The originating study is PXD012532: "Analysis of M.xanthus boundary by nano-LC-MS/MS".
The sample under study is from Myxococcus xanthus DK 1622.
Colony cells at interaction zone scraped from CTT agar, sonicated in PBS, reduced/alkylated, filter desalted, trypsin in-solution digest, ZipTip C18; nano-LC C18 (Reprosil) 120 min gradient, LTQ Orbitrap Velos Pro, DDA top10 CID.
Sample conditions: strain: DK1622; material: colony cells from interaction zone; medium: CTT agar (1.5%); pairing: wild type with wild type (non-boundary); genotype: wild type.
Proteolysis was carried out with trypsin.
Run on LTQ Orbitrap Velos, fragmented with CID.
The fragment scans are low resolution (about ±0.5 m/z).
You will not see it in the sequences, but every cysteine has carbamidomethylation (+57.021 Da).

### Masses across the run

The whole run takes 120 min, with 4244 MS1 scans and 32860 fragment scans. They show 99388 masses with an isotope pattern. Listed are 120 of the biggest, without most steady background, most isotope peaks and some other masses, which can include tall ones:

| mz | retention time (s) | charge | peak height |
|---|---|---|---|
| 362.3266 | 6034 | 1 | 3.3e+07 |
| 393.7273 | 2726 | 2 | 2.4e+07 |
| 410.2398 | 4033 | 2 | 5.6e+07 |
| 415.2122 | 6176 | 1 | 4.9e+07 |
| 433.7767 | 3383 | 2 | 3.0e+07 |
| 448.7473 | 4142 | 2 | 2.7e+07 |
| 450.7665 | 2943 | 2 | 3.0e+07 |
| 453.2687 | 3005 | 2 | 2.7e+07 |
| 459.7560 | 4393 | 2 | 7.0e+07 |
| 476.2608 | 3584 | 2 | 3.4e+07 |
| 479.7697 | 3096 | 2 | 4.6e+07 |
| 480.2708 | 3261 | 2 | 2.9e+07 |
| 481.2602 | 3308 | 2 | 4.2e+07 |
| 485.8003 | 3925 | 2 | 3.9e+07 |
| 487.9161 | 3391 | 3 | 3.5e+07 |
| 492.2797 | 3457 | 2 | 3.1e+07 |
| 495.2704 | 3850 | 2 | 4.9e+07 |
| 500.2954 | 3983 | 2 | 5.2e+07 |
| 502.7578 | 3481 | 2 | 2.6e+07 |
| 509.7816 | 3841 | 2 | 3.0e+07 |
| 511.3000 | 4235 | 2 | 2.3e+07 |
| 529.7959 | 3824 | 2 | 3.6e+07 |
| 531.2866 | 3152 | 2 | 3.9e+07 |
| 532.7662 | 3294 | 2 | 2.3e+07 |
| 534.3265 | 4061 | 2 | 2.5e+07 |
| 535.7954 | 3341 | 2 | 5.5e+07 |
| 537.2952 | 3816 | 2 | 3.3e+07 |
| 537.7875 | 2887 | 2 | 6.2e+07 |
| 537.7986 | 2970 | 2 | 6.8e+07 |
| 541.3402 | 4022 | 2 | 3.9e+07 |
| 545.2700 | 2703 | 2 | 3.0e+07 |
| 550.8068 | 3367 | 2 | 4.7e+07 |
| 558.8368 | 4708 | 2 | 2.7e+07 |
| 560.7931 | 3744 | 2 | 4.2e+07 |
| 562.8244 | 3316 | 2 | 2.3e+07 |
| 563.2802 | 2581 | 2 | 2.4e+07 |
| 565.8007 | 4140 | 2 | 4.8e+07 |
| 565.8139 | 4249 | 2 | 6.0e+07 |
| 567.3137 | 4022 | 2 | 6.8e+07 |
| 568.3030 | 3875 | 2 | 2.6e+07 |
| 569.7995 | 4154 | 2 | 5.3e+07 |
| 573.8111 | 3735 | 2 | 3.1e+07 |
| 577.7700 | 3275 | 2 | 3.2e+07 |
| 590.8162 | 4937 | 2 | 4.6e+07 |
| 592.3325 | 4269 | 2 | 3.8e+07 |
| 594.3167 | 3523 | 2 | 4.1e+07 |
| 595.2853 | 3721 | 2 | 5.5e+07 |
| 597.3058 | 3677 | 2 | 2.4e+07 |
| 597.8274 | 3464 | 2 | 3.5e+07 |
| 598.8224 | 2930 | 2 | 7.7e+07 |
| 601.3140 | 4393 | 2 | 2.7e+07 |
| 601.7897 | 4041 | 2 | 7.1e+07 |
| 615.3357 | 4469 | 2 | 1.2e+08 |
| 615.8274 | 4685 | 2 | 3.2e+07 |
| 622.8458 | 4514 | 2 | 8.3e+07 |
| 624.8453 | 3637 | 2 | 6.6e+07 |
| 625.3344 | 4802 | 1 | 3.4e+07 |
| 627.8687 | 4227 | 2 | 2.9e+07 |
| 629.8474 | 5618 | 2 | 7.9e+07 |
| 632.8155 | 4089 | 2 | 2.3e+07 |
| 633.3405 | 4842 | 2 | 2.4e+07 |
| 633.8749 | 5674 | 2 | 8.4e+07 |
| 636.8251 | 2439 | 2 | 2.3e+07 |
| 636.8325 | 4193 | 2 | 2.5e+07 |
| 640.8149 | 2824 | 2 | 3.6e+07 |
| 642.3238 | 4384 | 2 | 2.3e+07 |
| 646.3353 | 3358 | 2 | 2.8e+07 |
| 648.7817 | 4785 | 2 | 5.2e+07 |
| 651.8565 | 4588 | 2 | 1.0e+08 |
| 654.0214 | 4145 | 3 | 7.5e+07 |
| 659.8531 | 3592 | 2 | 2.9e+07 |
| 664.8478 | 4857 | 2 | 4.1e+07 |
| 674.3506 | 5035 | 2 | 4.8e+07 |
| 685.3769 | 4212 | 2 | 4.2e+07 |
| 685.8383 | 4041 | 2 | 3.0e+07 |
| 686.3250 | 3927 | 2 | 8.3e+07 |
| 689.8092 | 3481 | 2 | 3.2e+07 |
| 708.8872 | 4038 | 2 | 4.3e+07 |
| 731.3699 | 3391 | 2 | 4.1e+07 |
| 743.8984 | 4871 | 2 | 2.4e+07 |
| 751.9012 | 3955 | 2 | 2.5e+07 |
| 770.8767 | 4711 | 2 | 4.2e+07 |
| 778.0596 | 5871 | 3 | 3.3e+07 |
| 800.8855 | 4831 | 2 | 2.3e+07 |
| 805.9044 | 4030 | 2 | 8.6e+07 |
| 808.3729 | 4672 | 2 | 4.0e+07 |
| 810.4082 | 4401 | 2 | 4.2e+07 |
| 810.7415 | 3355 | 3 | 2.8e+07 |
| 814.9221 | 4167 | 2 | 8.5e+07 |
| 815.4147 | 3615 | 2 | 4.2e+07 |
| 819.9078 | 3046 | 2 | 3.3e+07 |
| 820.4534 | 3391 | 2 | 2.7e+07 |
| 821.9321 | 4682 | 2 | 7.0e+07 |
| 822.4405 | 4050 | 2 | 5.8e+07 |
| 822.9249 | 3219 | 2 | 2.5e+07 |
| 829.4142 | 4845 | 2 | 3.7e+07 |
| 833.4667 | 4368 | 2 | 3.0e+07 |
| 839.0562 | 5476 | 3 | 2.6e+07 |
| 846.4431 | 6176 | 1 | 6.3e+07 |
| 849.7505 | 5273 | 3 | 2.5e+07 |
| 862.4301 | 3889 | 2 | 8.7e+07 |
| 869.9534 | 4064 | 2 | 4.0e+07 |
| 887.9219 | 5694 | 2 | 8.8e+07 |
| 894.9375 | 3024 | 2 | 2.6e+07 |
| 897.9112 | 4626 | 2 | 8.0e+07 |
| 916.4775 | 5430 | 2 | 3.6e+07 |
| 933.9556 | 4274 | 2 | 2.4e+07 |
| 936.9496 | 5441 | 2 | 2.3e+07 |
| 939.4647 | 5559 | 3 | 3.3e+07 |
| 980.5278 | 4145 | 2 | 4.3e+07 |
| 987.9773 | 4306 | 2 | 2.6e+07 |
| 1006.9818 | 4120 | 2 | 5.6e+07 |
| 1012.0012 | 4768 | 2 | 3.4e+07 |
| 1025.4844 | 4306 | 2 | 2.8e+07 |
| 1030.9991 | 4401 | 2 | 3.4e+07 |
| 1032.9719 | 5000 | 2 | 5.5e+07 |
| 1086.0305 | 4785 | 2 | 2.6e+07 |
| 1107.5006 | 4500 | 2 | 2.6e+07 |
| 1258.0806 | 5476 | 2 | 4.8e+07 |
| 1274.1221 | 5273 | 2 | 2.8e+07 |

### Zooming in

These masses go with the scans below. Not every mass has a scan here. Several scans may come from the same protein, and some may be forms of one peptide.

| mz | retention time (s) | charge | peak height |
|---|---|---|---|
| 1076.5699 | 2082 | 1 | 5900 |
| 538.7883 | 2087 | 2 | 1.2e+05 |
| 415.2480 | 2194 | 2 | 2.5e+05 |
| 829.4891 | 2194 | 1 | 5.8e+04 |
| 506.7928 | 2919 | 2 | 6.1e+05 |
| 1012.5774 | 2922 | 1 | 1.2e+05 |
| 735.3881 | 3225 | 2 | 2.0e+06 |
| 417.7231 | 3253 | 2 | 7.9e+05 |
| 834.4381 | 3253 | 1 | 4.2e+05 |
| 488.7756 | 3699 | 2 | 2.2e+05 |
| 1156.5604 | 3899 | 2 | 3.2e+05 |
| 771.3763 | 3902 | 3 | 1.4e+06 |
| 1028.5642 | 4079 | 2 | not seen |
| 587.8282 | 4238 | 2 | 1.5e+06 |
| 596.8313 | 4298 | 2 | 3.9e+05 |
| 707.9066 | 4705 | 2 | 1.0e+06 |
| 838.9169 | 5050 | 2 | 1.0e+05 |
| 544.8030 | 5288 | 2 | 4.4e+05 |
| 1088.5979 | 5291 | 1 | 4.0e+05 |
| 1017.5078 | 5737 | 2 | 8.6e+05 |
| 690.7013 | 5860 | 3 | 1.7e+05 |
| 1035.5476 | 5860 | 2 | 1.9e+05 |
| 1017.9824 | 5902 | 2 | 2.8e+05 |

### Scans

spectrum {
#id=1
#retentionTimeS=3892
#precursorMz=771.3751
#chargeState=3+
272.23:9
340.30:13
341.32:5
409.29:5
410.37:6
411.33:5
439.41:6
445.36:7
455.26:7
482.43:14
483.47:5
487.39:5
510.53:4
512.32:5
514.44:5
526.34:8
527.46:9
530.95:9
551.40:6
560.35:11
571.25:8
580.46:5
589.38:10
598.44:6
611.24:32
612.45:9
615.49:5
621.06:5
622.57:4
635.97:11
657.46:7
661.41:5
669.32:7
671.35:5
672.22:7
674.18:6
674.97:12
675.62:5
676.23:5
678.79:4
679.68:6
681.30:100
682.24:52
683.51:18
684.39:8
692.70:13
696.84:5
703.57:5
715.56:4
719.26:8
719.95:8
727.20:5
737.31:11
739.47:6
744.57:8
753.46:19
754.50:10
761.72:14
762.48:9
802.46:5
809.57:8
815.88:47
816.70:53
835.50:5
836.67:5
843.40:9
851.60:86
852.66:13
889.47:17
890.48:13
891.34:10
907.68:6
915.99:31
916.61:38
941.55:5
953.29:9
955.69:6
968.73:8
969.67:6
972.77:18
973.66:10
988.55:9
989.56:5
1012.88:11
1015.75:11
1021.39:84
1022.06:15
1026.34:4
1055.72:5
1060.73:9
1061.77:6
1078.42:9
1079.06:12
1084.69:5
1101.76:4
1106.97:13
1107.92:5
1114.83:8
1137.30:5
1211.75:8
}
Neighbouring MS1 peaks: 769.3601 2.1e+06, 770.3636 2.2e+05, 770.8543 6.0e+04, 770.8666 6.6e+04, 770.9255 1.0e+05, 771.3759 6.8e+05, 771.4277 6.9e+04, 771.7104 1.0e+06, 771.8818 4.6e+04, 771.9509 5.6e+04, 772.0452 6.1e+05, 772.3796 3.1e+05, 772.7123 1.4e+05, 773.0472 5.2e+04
Candidate sequences: {"VGDPLEAGTDQGALVSQQHFDK": "confident"}
Source protein: 2-aminomuconic semialdehyde dehydrogenase (MXAN_0921, Q1DDU1)
What each peak is:
| m/z | ion |
|---|---|
| 272.23 | b3 |
| 409.29 | y3 |
| 482.43 | b5 |
| 483.47 | b5 13C |
| 611.24 | b6 or y17^3 |
| 615.49 | y11^2 |
| 674.18 | y5 |
| 681.30 | y19^3 |
| 737.31 | y13^2 |
| 739.47 | b8 |
| 802.46 | y6 |
| 815.88 | y15^2 |
| 851.60 | y16^2 |
| 889.47 | y7 |
| 890.48 | y7 13C |
| 915.99 | y17^2 |
| 972.77 | y18^2 |
| 988.55 | y8 |
| 989.56 | y8 13C |
| 1021.39 | y19^2 |
| 1078.42 | y20^2 |
| 1106.97 | y21^2 |

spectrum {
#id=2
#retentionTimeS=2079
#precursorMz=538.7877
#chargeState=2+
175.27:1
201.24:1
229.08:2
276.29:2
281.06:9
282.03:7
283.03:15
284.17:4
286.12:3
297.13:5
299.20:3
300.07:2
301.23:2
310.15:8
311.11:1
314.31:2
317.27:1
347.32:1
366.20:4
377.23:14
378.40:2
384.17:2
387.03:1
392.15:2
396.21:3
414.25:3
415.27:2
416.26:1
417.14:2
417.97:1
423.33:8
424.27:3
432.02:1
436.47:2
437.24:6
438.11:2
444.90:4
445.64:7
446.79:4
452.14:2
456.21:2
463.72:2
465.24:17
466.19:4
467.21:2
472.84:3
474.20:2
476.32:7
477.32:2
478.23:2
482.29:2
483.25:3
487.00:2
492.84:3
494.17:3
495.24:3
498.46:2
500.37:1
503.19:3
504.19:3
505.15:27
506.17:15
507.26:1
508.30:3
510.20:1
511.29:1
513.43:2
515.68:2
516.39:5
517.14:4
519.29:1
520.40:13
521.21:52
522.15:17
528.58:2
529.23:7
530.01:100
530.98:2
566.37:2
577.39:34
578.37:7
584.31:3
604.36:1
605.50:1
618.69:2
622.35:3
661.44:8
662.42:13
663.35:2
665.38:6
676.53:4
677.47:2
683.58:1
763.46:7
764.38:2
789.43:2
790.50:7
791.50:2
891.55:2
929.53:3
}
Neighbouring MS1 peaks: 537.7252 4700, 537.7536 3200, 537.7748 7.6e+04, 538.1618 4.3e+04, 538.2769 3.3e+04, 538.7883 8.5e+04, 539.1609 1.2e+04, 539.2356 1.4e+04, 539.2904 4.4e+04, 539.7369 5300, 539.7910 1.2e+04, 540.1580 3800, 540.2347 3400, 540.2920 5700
Candidate sequences: {"QGQSVTVTTR": "confident"}
Source protein: Pyruvate kinase (pyk, Q1D6L5)
What each peak is:
| m/z | ion |
|---|---|
| 276.29 | y2 |
| 286.12 | a3 |
| 297.13 | b3-17 |
| 377.23 | y3 |
| 378.40 | y3 13C |
| 384.17 | b4-17 |
| 476.32 | y4 |
| 477.32 | y4 13C |
| 483.25 | b5-17 |
| 530.01 | parent-18^2 |
| 577.39 | y5 |
| 578.37 | y5 13C |
| 584.31 | b6-17 |
| 676.53 | y6 |
| 677.47 | y6 13C |
| 763.46 | y7 |
| 764.38 | y7 13C |
| 891.55 | y8 |

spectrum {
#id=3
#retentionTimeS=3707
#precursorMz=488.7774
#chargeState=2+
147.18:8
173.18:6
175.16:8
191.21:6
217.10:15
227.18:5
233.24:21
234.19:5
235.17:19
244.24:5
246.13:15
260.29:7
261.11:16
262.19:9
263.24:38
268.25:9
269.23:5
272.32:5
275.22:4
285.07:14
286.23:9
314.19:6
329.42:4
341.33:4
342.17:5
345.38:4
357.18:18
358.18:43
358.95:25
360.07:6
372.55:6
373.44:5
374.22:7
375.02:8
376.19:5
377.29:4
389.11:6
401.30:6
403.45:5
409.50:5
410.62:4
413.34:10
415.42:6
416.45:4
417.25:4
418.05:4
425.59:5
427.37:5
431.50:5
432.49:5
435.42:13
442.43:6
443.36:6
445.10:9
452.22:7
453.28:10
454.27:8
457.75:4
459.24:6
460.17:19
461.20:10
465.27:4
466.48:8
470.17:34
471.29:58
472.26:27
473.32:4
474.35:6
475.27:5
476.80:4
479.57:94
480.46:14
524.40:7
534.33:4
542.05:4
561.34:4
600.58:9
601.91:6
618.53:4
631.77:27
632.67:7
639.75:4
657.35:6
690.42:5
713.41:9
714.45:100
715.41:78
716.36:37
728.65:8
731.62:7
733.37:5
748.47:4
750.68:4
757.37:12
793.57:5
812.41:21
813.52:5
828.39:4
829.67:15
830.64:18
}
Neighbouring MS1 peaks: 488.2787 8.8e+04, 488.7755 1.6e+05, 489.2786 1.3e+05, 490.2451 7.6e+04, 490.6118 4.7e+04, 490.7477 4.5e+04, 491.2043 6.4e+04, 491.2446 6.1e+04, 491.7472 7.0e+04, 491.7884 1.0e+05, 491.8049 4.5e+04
Candidate sequences: {"FDGGQLLVK": "confident"}
Source protein: Pyruvate kinase (pyk, Q1D6L5)
What each peak is:
| m/z | ion |
|---|---|
| 147.18 | y1 |
| 235.17 | a2 |
| 246.13 | y2 |
| 263.24 | b2 |
| 358.18 | y7^2 |
| 479.57 | parent-18^2 |
| 600.58 | y5 |
| 657.35 | y6 |
| 713.41 | b7-18 |
| 714.45 | y7 |
| 812.41 | b8-18 or y8-17 |
| 829.67 | y8 |

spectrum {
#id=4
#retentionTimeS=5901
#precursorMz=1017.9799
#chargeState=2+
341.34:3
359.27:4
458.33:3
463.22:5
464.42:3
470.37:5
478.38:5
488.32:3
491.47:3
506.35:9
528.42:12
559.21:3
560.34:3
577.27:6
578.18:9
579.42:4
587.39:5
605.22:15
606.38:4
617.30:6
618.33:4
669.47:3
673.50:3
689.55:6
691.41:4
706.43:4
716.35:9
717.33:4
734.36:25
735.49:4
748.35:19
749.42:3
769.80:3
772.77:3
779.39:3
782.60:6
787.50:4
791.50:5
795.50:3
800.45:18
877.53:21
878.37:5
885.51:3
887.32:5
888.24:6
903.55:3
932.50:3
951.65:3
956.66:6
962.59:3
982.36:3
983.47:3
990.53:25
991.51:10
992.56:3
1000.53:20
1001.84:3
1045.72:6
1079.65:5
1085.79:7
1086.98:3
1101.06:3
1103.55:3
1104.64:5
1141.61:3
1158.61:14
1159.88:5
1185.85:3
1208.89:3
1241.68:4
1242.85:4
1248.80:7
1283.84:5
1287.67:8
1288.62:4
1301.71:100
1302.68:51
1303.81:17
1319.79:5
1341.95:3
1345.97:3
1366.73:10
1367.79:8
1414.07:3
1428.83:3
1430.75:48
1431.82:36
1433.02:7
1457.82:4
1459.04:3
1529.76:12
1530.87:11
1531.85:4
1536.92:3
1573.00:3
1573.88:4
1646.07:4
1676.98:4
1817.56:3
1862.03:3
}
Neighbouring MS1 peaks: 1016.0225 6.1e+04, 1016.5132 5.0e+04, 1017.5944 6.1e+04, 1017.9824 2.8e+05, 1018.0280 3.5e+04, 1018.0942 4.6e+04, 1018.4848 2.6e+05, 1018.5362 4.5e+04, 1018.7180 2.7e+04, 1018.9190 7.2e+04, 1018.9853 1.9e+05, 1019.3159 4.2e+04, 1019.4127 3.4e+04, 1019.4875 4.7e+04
Candidate sequences: {"N(+0.98)GWFVEPTLIEGLDAGCR": "probable"}
Source protein: 2-aminomuconic semialdehyde dehydrogenase (MXAN_0921, Q1DDU1)
What each peak is:
| m/z | ion |
|---|---|
| 359.27 | b3 |
| 463.22 | y4 |
| 488.32 | b4-18 |
| 506.35 | b4 |
| 577.27 | a5 |
| 578.18 | y5 |
| 587.39 | b5-18 |
| 605.22 | b5 |
| 606.38 | b5 13C |
| 691.41 | y6 |
| 706.43 | a6 |
| 716.35 | b6-18 |
| 734.36 | b6 |
| 735.49 | b6 13C |
| 748.35 | y7 |
| 749.42 | y7 13C |
| 877.53 | y8 |
| 878.37 | y8 13C |
| 932.50 | b8 |
| 990.53 | y9 |
| 991.51 | y9 13C |
| 1103.55 | y10 |
| 1141.61 | b10-17 |
| 1158.61 | b10 |
| 1287.67 | b11 |
| 1288.62 | b11 13C |
| 1301.71 | y12 |
| 1302.68 | y12 13C |
| 1430.75 | y13 |
| 1431.82 | y13 13C |
| 1457.82 | b13 |
| 1529.76 | y14 |
| 1530.87 | y14 13C |
| 1676.98 | y15 |

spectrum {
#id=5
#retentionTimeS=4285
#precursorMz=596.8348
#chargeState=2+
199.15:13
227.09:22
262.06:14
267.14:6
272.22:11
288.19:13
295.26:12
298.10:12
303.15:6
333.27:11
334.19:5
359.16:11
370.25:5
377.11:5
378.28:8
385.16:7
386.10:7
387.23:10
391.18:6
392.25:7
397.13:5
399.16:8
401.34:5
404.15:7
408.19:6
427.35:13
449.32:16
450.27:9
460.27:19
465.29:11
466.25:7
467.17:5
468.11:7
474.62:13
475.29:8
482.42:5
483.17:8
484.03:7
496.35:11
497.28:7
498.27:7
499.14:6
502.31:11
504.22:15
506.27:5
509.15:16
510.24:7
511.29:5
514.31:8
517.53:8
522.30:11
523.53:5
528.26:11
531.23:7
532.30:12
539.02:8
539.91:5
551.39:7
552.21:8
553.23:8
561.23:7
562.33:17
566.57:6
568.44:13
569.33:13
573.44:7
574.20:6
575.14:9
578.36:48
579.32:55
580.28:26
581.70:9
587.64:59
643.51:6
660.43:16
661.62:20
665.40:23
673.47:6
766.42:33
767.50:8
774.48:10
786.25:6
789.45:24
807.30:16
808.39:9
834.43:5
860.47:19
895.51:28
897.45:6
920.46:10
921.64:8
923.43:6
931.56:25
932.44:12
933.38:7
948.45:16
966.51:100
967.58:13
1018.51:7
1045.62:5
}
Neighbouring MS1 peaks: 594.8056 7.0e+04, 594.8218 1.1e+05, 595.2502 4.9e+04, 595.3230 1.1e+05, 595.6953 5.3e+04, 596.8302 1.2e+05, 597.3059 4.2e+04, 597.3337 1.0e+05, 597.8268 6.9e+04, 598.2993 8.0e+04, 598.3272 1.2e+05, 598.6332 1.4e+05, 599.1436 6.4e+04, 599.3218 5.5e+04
Candidate sequences: {"LLAETYDVLR": "confident"}
Source protein: 6-phosphogluconate dehydrogenase, decarboxylating (gnd, Q1DDR1)
What each peak is:
| m/z | ion |
|---|---|
| 199.15 | a2 |
| 227.09 | b2 |
| 288.19 | y2 |
| 298.10 | b3 |
| 333.27 | y5^2 |
| 370.25 | y3-17 |
| 387.23 | y3 |
| 427.35 | b4 |
| 502.31 | y4 |
| 528.26 | b5 |
| 587.64 | parent-18^2 |
| 665.40 | y5 |
| 766.42 | y6 |
| 767.50 | y6 13C |
| 895.51 | y7 |
| 948.45 | y8-18 |
| 966.51 | y8 |
| 967.58 | y8 13C |
| 1018.51 | b9 |

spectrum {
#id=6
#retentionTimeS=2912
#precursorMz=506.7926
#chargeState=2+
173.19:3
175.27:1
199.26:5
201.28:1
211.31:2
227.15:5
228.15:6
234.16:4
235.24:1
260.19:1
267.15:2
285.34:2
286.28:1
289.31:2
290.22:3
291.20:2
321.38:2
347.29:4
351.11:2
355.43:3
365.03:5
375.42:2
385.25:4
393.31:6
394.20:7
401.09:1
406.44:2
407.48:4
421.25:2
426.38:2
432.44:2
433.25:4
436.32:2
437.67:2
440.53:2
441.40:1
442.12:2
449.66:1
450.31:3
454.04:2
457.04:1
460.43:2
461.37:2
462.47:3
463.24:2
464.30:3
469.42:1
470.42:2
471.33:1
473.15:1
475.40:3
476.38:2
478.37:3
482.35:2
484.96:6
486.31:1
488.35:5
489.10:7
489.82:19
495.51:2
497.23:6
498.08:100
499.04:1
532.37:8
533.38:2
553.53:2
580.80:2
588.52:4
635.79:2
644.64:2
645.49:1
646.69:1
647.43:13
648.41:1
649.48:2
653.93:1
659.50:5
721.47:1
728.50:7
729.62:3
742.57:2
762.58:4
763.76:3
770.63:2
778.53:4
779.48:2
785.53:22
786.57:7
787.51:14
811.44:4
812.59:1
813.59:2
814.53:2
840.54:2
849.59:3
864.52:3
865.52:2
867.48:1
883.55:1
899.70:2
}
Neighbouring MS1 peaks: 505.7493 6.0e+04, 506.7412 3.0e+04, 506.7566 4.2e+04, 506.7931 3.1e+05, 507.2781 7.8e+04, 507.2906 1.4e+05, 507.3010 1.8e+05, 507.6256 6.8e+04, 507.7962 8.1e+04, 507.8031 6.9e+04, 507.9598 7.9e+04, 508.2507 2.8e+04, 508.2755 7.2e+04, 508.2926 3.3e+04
Candidate sequences: {"LNGPVGQLSK": "probable"}
Source protein: 6-phosphogluconate dehydrogenase, decarboxylating (gnd, Q1DDR1)
What each peak is:
| m/z | ion |
|---|---|
| 228.15 | b2 |
| 234.16 | y2 |
| 285.34 | b3 |
| 347.29 | y3 |
| 464.30 | b5-17 |
| 475.40 | y4 |
| 498.08 | parent-18^2 |
| 532.37 | y5 |
| 533.38 | y5 13C |
| 728.50 | y7 |
| 729.62 | y7 13C |
| 785.53 | y8 |
| 786.57 | y8 13C |
| 849.59 | b9-17 |

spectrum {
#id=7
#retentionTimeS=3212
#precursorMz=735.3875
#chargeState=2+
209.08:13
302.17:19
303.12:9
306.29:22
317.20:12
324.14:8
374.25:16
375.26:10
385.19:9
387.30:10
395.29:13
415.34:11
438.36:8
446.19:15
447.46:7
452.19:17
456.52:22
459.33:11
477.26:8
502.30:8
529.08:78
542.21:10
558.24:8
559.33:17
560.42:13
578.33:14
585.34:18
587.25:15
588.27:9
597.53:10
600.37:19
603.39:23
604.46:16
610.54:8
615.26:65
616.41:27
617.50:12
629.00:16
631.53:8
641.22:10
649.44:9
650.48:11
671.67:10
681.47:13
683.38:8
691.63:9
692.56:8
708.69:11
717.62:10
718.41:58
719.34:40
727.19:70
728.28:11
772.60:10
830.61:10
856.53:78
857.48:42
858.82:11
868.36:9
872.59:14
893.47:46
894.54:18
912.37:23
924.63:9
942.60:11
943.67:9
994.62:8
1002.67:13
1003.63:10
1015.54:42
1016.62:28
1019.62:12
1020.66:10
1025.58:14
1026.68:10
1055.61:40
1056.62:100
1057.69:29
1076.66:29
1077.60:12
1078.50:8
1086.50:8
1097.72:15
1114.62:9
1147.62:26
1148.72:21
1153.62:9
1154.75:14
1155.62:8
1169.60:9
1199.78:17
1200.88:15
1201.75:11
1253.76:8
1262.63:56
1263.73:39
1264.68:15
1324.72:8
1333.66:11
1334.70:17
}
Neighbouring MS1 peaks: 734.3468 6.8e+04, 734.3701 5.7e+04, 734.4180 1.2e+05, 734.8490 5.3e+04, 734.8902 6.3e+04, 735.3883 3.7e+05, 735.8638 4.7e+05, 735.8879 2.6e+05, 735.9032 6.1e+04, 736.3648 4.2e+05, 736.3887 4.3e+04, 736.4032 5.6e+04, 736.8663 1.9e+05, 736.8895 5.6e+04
Candidate sequences: {"TAELPQNLTQAQR": "likely"}
Source protein: 6-phosphogluconate dehydrogenase, decarboxylating (gnd, Q1DDR1), if the peptide is right
What each peak is:
| m/z | ion |
|---|---|
| 302.17 | b3 |
| 374.25 | y3 |
| 387.30 | a4 |
| 415.34 | b4 |
| 502.30 | y4 |
| 603.39 | y5 |
| 649.44 | y11^2 |
| 830.61 | y7 |
| 1055.61 | y9 |

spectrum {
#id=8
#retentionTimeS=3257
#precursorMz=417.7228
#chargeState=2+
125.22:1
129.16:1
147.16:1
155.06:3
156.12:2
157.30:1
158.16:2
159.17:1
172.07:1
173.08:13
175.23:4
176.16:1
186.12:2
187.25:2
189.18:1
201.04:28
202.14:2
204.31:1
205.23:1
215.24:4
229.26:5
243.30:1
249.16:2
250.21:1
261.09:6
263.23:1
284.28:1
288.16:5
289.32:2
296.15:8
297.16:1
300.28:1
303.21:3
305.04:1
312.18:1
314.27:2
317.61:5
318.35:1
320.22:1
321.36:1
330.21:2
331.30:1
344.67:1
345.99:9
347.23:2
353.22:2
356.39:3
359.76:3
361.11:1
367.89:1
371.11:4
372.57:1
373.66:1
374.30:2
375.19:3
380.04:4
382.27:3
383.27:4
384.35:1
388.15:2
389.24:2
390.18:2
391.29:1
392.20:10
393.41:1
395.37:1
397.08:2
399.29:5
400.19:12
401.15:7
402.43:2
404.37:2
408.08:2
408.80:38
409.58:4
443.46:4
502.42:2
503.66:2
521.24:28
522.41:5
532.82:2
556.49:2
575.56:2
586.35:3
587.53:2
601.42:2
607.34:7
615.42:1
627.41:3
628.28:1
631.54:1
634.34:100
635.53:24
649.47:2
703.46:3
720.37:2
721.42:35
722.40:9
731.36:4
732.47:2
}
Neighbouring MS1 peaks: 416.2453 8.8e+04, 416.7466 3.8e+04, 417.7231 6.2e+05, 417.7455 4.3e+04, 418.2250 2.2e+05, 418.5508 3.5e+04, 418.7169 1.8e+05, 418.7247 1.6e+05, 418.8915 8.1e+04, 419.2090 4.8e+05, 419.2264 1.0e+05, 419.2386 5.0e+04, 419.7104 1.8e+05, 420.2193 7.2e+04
Candidate sequences: {"LSLEMGGK": "confident"}
Source protein: 2-aminomuconic semialdehyde dehydrogenase (MXAN_0921, Q1DDU1)
What each peak is:
| m/z | ion |
|---|---|
| 173.08 | a2 |
| 201.04 | b2 |
| 296.15 | b3-18 |
| 314.27 | b3 |
| 375.19 | y4-17 |
| 392.20 | y4 |
| 408.80 | parent-18^2 |
| 521.24 | y5 |
| 522.41 | y5 13C |
| 634.34 | y6 |
| 635.53 | y6 13C |
| 703.46 | y7-18 |
| 721.42 | y7 |
| 722.40 | y7 13C |

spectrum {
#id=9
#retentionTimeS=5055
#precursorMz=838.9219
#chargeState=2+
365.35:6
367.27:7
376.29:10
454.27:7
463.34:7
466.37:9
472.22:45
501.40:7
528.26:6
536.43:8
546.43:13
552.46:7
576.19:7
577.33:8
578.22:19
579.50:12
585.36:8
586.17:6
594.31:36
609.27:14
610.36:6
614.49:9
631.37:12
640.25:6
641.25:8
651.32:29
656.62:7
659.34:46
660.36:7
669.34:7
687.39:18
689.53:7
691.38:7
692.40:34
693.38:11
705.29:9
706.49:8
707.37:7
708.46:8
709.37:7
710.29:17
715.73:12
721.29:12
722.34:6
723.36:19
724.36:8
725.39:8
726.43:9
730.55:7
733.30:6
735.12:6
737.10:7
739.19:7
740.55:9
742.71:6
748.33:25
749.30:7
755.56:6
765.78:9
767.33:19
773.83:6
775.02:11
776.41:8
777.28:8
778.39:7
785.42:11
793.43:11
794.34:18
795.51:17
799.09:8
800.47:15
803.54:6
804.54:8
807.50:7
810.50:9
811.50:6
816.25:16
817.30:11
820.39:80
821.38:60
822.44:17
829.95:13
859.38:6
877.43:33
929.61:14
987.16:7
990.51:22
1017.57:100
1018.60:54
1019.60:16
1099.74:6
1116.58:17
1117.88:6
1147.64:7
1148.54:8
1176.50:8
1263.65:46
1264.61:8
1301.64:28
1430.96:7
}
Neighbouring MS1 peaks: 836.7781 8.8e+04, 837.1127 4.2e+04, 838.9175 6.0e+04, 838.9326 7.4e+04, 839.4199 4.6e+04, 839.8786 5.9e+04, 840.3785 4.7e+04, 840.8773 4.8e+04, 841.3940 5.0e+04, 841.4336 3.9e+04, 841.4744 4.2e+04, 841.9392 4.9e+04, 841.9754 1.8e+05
Relative to scan 4, this peptide measures about 358.12 Da lighter. Recurring here: that scan's y4, y5, y6, y7, y8, y9 and y12. Shifted by that mass: that scan's b6 to 376.29 (b3 here), b10 to 800.47 (b7 here), b11 to 929.61 (b8 here), b13 to 1099.74 (b10 here).
Candidate sequences: {"FVEPTLIEGLDAGCR": "confident"}
Source protein: 2-aminomuconic semialdehyde dehydrogenase (MXAN_0921, Q1DDU1)
What each peak is:
| m/z | ion |
|---|---|
| 376.29 | b3 |
| 463.34 | y4 |
| 552.46 | y10^2 |
| 578.22 | y5 |
| 651.32 | y12^2 |
| 659.34 | a6 |
| 669.34 | b6-18 |
| 687.39 | b6 |
| 691.38 | y6 |
| 748.33 | y7 |
| 749.30 | y7 13C |
| 800.47 | b7 |
| 829.95 | parent-18^2 |
| 859.38 | y8-18 |
| 877.43 | y8 |
| 929.61 | b8 |
| 990.51 | y9 |
| 1099.74 | b10 |
| 1301.64 | y12 |

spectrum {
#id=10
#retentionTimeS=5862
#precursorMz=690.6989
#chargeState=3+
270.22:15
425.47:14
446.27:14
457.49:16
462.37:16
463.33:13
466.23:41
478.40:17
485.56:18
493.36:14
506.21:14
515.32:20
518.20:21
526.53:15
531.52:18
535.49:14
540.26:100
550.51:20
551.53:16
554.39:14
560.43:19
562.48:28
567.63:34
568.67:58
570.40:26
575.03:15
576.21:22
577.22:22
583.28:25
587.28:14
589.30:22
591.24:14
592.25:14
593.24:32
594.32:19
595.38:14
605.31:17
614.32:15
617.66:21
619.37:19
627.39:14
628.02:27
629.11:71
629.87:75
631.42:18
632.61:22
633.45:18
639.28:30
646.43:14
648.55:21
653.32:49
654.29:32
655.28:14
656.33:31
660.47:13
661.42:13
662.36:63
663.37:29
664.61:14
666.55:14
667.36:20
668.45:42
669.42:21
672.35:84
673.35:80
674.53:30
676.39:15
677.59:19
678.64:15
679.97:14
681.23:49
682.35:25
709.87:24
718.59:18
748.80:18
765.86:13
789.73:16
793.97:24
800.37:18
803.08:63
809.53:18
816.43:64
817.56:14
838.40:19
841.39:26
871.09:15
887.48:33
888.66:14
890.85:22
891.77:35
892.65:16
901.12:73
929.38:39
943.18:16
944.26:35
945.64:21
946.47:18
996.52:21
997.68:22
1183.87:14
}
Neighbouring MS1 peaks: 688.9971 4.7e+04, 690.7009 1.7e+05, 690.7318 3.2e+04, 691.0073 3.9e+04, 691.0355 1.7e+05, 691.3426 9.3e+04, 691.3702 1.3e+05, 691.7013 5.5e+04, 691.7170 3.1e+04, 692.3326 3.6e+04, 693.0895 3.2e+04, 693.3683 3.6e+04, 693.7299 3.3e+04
Candidate sequences: {"VGIPVPVFSSSLAYLDSYR": "confident"}
Source protein: 6-phosphogluconate dehydrogenase, decarboxylating (gnd, Q1DDR1)
What each peak is:
| m/z | ion |
|---|---|
| 270.22 | b3 |
| 466.23 | b5 |
| 540.26 | y4 |
| 628.02 | b13^2 |
| 631.42 | y11^2 |
| 653.32 | y5 |
| 662.36 | b7 |
| 663.37 | b7 13C |
| 803.08 | y14^2 |
| 809.53 | b8 |
| 816.43 | y6 |
| 817.56 | y6 13C |
| 887.48 | y7 |
| 888.66 | y7 13C |
| 901.12 | y16^2 |

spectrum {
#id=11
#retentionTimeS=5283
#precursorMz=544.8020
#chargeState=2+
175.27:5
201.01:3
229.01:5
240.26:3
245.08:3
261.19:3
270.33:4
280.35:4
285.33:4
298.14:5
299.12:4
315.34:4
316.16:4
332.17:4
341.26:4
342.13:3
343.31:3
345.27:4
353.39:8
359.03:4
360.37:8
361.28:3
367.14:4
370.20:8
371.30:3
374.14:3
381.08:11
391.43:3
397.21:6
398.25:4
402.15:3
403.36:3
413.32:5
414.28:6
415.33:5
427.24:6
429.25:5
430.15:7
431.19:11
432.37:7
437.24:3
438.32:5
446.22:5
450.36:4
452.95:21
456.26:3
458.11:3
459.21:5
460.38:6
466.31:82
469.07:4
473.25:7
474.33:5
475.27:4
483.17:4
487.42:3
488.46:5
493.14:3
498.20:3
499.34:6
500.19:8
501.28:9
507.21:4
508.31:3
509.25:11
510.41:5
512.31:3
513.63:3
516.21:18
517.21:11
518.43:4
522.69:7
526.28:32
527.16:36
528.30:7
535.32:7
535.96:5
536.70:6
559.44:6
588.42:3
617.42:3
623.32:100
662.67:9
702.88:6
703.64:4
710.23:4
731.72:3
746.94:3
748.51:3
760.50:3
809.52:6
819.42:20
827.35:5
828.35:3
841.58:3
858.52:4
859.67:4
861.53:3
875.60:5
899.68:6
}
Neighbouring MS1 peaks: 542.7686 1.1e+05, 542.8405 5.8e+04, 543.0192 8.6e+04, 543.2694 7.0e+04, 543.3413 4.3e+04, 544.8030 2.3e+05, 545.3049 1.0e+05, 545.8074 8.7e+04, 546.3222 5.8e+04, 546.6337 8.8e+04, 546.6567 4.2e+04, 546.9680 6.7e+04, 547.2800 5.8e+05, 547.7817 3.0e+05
Candidate sequences: {"VGIPVPVFSSS": "confident"}
Source protein: 6-phosphogluconate dehydrogenase, decarboxylating (gnd, Q1DDR1)
What each peak is:
| m/z | ion |
|---|---|
| 427.24 | y4 |
| 466.31 | b5 |
| 526.28 | y5 |
| 623.32 | y6 |
| 809.52 | b8 |
| 819.42 | y8 |

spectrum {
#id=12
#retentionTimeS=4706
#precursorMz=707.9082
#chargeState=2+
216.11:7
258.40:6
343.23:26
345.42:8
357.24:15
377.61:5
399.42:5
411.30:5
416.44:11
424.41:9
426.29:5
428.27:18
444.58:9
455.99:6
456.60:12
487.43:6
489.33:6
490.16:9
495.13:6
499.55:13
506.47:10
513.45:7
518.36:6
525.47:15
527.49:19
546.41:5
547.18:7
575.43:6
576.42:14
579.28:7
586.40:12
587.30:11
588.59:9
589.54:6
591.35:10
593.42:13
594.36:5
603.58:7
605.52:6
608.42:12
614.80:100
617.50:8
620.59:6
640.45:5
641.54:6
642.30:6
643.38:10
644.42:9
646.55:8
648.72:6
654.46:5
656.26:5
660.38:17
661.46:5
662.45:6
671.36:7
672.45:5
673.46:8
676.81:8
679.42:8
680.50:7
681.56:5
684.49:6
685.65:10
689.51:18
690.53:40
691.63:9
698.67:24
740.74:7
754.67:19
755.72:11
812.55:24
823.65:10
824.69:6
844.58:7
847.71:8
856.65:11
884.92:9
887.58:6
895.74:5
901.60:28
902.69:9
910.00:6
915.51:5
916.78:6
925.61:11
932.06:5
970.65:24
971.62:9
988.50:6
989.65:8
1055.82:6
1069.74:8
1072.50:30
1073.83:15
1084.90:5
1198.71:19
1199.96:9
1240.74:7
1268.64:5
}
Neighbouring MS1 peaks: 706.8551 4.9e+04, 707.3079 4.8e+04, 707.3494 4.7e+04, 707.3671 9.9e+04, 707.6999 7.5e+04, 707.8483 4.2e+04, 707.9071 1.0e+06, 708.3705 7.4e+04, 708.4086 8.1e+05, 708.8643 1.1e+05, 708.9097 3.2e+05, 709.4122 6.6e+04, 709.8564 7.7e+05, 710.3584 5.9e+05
Candidate sequences: {"VLNYIGGELLPAR": "confident"}
Source protein: 2-aminomuconic semialdehyde dehydrogenase (MXAN_0921, Q1DDU1)
What each peak is:
| m/z | ion |
|---|---|
| 343.23 | y3 |
| 575.43 | a5 |
| 586.40 | b5-17 |
| 643.38 | b6-17 |
| 660.38 | b6 |
| 661.46 | b6 13C |
| 812.55 | y8 |
| 925.61 | y9 |
| 1072.50 | b10 |
| 1240.74 | b12 |

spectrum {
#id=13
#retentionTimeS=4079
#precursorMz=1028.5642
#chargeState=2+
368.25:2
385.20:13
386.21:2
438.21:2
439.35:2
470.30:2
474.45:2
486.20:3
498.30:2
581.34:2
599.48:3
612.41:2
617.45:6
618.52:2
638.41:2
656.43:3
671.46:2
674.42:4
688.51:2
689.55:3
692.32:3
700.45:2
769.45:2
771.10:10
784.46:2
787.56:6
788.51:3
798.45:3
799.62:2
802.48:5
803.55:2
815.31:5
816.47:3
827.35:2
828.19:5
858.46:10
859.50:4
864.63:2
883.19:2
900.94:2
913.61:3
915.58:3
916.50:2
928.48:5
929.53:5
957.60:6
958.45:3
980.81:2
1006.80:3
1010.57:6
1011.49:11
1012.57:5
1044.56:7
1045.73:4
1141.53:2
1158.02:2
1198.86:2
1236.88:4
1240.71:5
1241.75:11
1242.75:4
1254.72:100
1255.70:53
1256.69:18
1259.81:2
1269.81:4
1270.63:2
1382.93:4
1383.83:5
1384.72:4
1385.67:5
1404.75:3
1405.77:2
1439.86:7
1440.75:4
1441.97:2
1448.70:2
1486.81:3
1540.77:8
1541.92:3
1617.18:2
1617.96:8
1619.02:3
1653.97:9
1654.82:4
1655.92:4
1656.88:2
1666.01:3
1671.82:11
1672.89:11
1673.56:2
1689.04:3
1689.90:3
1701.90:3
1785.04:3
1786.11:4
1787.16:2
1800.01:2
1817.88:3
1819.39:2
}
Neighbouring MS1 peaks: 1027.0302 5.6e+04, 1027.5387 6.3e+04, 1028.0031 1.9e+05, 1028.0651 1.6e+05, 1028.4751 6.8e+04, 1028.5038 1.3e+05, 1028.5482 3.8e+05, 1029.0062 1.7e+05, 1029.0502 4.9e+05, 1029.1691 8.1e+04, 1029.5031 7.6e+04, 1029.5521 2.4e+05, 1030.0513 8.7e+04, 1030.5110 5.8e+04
Candidate sequences: {"AESIDTGKPLSVASTVDIPR": "probable"}
Source protein: 2-aminomuconic semialdehyde dehydrogenase (MXAN_0921, Q1DDU1)
What each peak is:
| m/z | ion |
|---|---|
| 368.25 | y3-17 |
| 385.20 | y3 |
| 386.21 | y3 13C |
| 498.30 | b5-18 |
| 581.34 | y5-18 |
| 656.43 | b7-18 |
| 674.42 | b7 |
| 700.45 | y6 |
| 769.45 | y7-18 |
| 771.10 | y15^2 |
| 784.46 | b8-18 |
| 787.56 | y7 |
| 788.51 | y7 13C |
| 802.48 | b8 |
| 803.55 | b8 13C |
| 858.46 | y8 |
| 859.50 | y8 13C |
| 928.48 | y18^2 |
| 957.60 | y9 |
| 958.45 | y9 13C |
| 1012.57 | b10 |
| 1044.56 | y10 |
| 1045.73 | y10 13C |
| 1241.75 | a13 |
| 1254.72 | y12 |
| 1255.70 | y12 13C |
| 1269.81 | b13 |
| 1270.63 | b13 13C |
| 1382.93 | y13 |
| 1439.86 | y14 |
| 1540.77 | y15 |
| 1541.92 | y15 13C |
| 1653.97 | b17-18 |
| 1671.82 | b17 |
| 1672.89 | b17 13C |
| 1785.04 | b18 |

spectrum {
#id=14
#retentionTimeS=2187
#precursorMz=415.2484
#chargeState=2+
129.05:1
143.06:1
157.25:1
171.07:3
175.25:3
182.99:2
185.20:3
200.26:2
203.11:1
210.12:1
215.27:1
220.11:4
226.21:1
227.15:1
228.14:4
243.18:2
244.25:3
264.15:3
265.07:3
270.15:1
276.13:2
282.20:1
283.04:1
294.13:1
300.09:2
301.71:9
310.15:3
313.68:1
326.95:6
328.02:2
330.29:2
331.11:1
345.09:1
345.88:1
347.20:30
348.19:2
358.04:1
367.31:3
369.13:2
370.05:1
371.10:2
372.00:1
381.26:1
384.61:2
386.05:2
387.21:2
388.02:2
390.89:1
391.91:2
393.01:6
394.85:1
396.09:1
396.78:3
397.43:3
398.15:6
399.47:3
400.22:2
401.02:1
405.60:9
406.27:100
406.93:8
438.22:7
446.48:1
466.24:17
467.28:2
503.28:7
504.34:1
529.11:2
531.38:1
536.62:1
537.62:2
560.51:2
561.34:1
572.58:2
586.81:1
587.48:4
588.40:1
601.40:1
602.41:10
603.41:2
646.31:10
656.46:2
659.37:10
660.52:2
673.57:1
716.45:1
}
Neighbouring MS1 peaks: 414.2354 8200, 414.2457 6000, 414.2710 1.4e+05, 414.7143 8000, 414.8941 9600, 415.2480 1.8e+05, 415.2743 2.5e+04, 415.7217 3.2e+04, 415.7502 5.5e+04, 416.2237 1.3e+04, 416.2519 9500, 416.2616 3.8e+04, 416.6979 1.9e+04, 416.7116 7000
Candidate sequences: {"QVVGVATR": "confident"}
Source protein: 6-phosphogluconate dehydrogenase, decarboxylating (gnd, Q1DDR1)
What each peak is:
| m/z | ion |
|---|---|
| 175.25 | y1 |
| 228.14 | b2 |
| 301.71 | y6^2 |
| 310.15 | b3-17 |
| 347.20 | y3 |
| 406.27 | parent-18^2 |
| 466.24 | b5-17 |
| 467.28 | b5-17 13C |
| 503.28 | y5 |
| 504.34 | y5 13C |
| 602.41 | y6 |
| 603.41 | y6 13C |

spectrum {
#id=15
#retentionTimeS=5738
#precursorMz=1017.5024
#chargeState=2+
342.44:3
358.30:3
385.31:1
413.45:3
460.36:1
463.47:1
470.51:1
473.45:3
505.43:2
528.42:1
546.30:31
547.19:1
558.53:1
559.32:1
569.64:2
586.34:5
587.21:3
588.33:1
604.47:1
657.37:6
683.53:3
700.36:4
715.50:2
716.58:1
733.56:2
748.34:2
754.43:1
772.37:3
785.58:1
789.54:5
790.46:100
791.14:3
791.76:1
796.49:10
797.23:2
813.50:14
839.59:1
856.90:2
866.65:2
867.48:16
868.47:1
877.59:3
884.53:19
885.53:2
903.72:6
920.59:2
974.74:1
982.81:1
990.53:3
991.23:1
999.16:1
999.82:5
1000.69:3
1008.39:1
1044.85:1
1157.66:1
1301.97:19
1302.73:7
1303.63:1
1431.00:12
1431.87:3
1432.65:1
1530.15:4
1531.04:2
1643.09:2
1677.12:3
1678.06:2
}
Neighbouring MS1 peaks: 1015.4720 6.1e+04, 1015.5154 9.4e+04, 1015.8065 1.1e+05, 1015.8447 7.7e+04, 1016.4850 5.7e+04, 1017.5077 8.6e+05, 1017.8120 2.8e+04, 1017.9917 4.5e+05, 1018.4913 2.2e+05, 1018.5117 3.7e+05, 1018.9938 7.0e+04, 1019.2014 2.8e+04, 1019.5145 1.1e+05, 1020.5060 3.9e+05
Relative to scan 4, the neutral mass is about 0.96 Da lighter. The peaks in common include scan 4's y7, y8, y9, y12, y13, y14 and y15.
Candidate sequences: {"NGWFVEPTLIEGLDAGCR": "probable"}
Source protein: 2-aminomuconic semialdehyde dehydrogenase (MXAN_0921, Q1DDU1)
What each peak is:
| m/z | ion |
|---|---|
| 358.30 | b3 |
| 586.34 | b5-18 |
| 733.56 | b6 |
| 748.34 | y7 |
| 813.50 | b7-17 |
| 877.59 | y8 |
| 903.72 | a8 |
| 990.53 | y9 |
| 1301.97 | y12 |
| 1431.00 | y13 |
| 1431.87 | y13 13C |
| 1530.15 | y14 |
| 1531.04 | y14 13C |
| 1677.12 | y15 |
| 1678.06 | y15 13C |

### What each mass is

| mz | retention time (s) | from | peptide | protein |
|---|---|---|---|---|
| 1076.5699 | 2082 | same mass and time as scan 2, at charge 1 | QGQSVTVTTR | pyk |
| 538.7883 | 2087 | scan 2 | QGQSVTVTTR | pyk |
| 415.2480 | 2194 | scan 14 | QVVGVATR | gnd |
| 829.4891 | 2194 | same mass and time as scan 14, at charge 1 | QVVGVATR | gnd |
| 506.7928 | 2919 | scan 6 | LNGPVGQLSK | gnd |
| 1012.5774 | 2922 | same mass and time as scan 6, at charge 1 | LNGPVGQLSK | gnd |
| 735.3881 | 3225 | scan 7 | TAELPQNLTQAQR (uncertain) | gnd, if the peptide is right |
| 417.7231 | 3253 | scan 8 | LSLEMGGK | 2-aminomuconic semialdehyde dehydrogenase (Q1DDU1) |
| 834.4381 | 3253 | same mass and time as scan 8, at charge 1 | LSLEMGGK | 2-aminomuconic semialdehyde dehydrogenase (Q1DDU1) |
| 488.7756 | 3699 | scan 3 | FDGGQLLVK | pyk |
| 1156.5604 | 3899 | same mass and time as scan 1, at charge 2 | VGDPLEAGTDQGALVSQQHFDK | 2-aminomuconic semialdehyde dehydrogenase (Q1DDU1) |
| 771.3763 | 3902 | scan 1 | VGDPLEAGTDQGALVSQQHFDK | 2-aminomuconic semialdehyde dehydrogenase (Q1DDU1) |
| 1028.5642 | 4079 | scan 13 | AESIDTGKPLSVASTVDIPR | 2-aminomuconic semialdehyde dehydrogenase (Q1DDU1) |
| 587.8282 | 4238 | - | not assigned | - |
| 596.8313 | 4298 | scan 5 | LLAETYDVLR | gnd |
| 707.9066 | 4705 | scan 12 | VLNYIGGELLPAR | 2-aminomuconic semialdehyde dehydrogenase (Q1DDU1) |
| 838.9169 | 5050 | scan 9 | FVEPTLIEGLDAGCR | 2-aminomuconic semialdehyde dehydrogenase (Q1DDU1) |
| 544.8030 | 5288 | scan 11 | VGIPVPVFSSS | gnd |
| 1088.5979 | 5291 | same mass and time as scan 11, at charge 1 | VGIPVPVFSSS | gnd |
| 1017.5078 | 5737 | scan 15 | NGWFVEPTLIEGLDAGCR | 2-aminomuconic semialdehyde dehydrogenase (Q1DDU1) |
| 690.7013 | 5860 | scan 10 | VGIPVPVFSSSLAYLDSYR | gnd |
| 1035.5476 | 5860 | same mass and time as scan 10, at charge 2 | VGIPVPVFSSSLAYLDSYR | gnd |
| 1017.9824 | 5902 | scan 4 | N(+0.98)GWFVEPTLIEGLDAGCR | 2-aminomuconic semialdehyde dehydrogenase (Q1DDU1) |

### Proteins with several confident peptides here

- Scans 1, 4, 8, 9, 12, 13 and 15: 6 peptides of 2-aminomuconic semialdehyde dehydrogenase (MXAN_0921, Q1DDU1). These scans cover residues 4-16, 86-105, 245-252, 311-332 and 362-379 of its 480 residues.
- Scans 2 and 3: 2 peptides of Pyruvate kinase (pyk, Q1D6L5). These scans cover residues 77-95 of its 466 residues.
- Scans 5, 6, 10, 11 and 14: 5 peptides of 6-phosphogluconate dehydrogenase, decarboxylating (gnd, Q1DDR1). These scans cover residues 198-207, 306-315 and 410-436 of its 474 residues. Scan 7 may belong here too.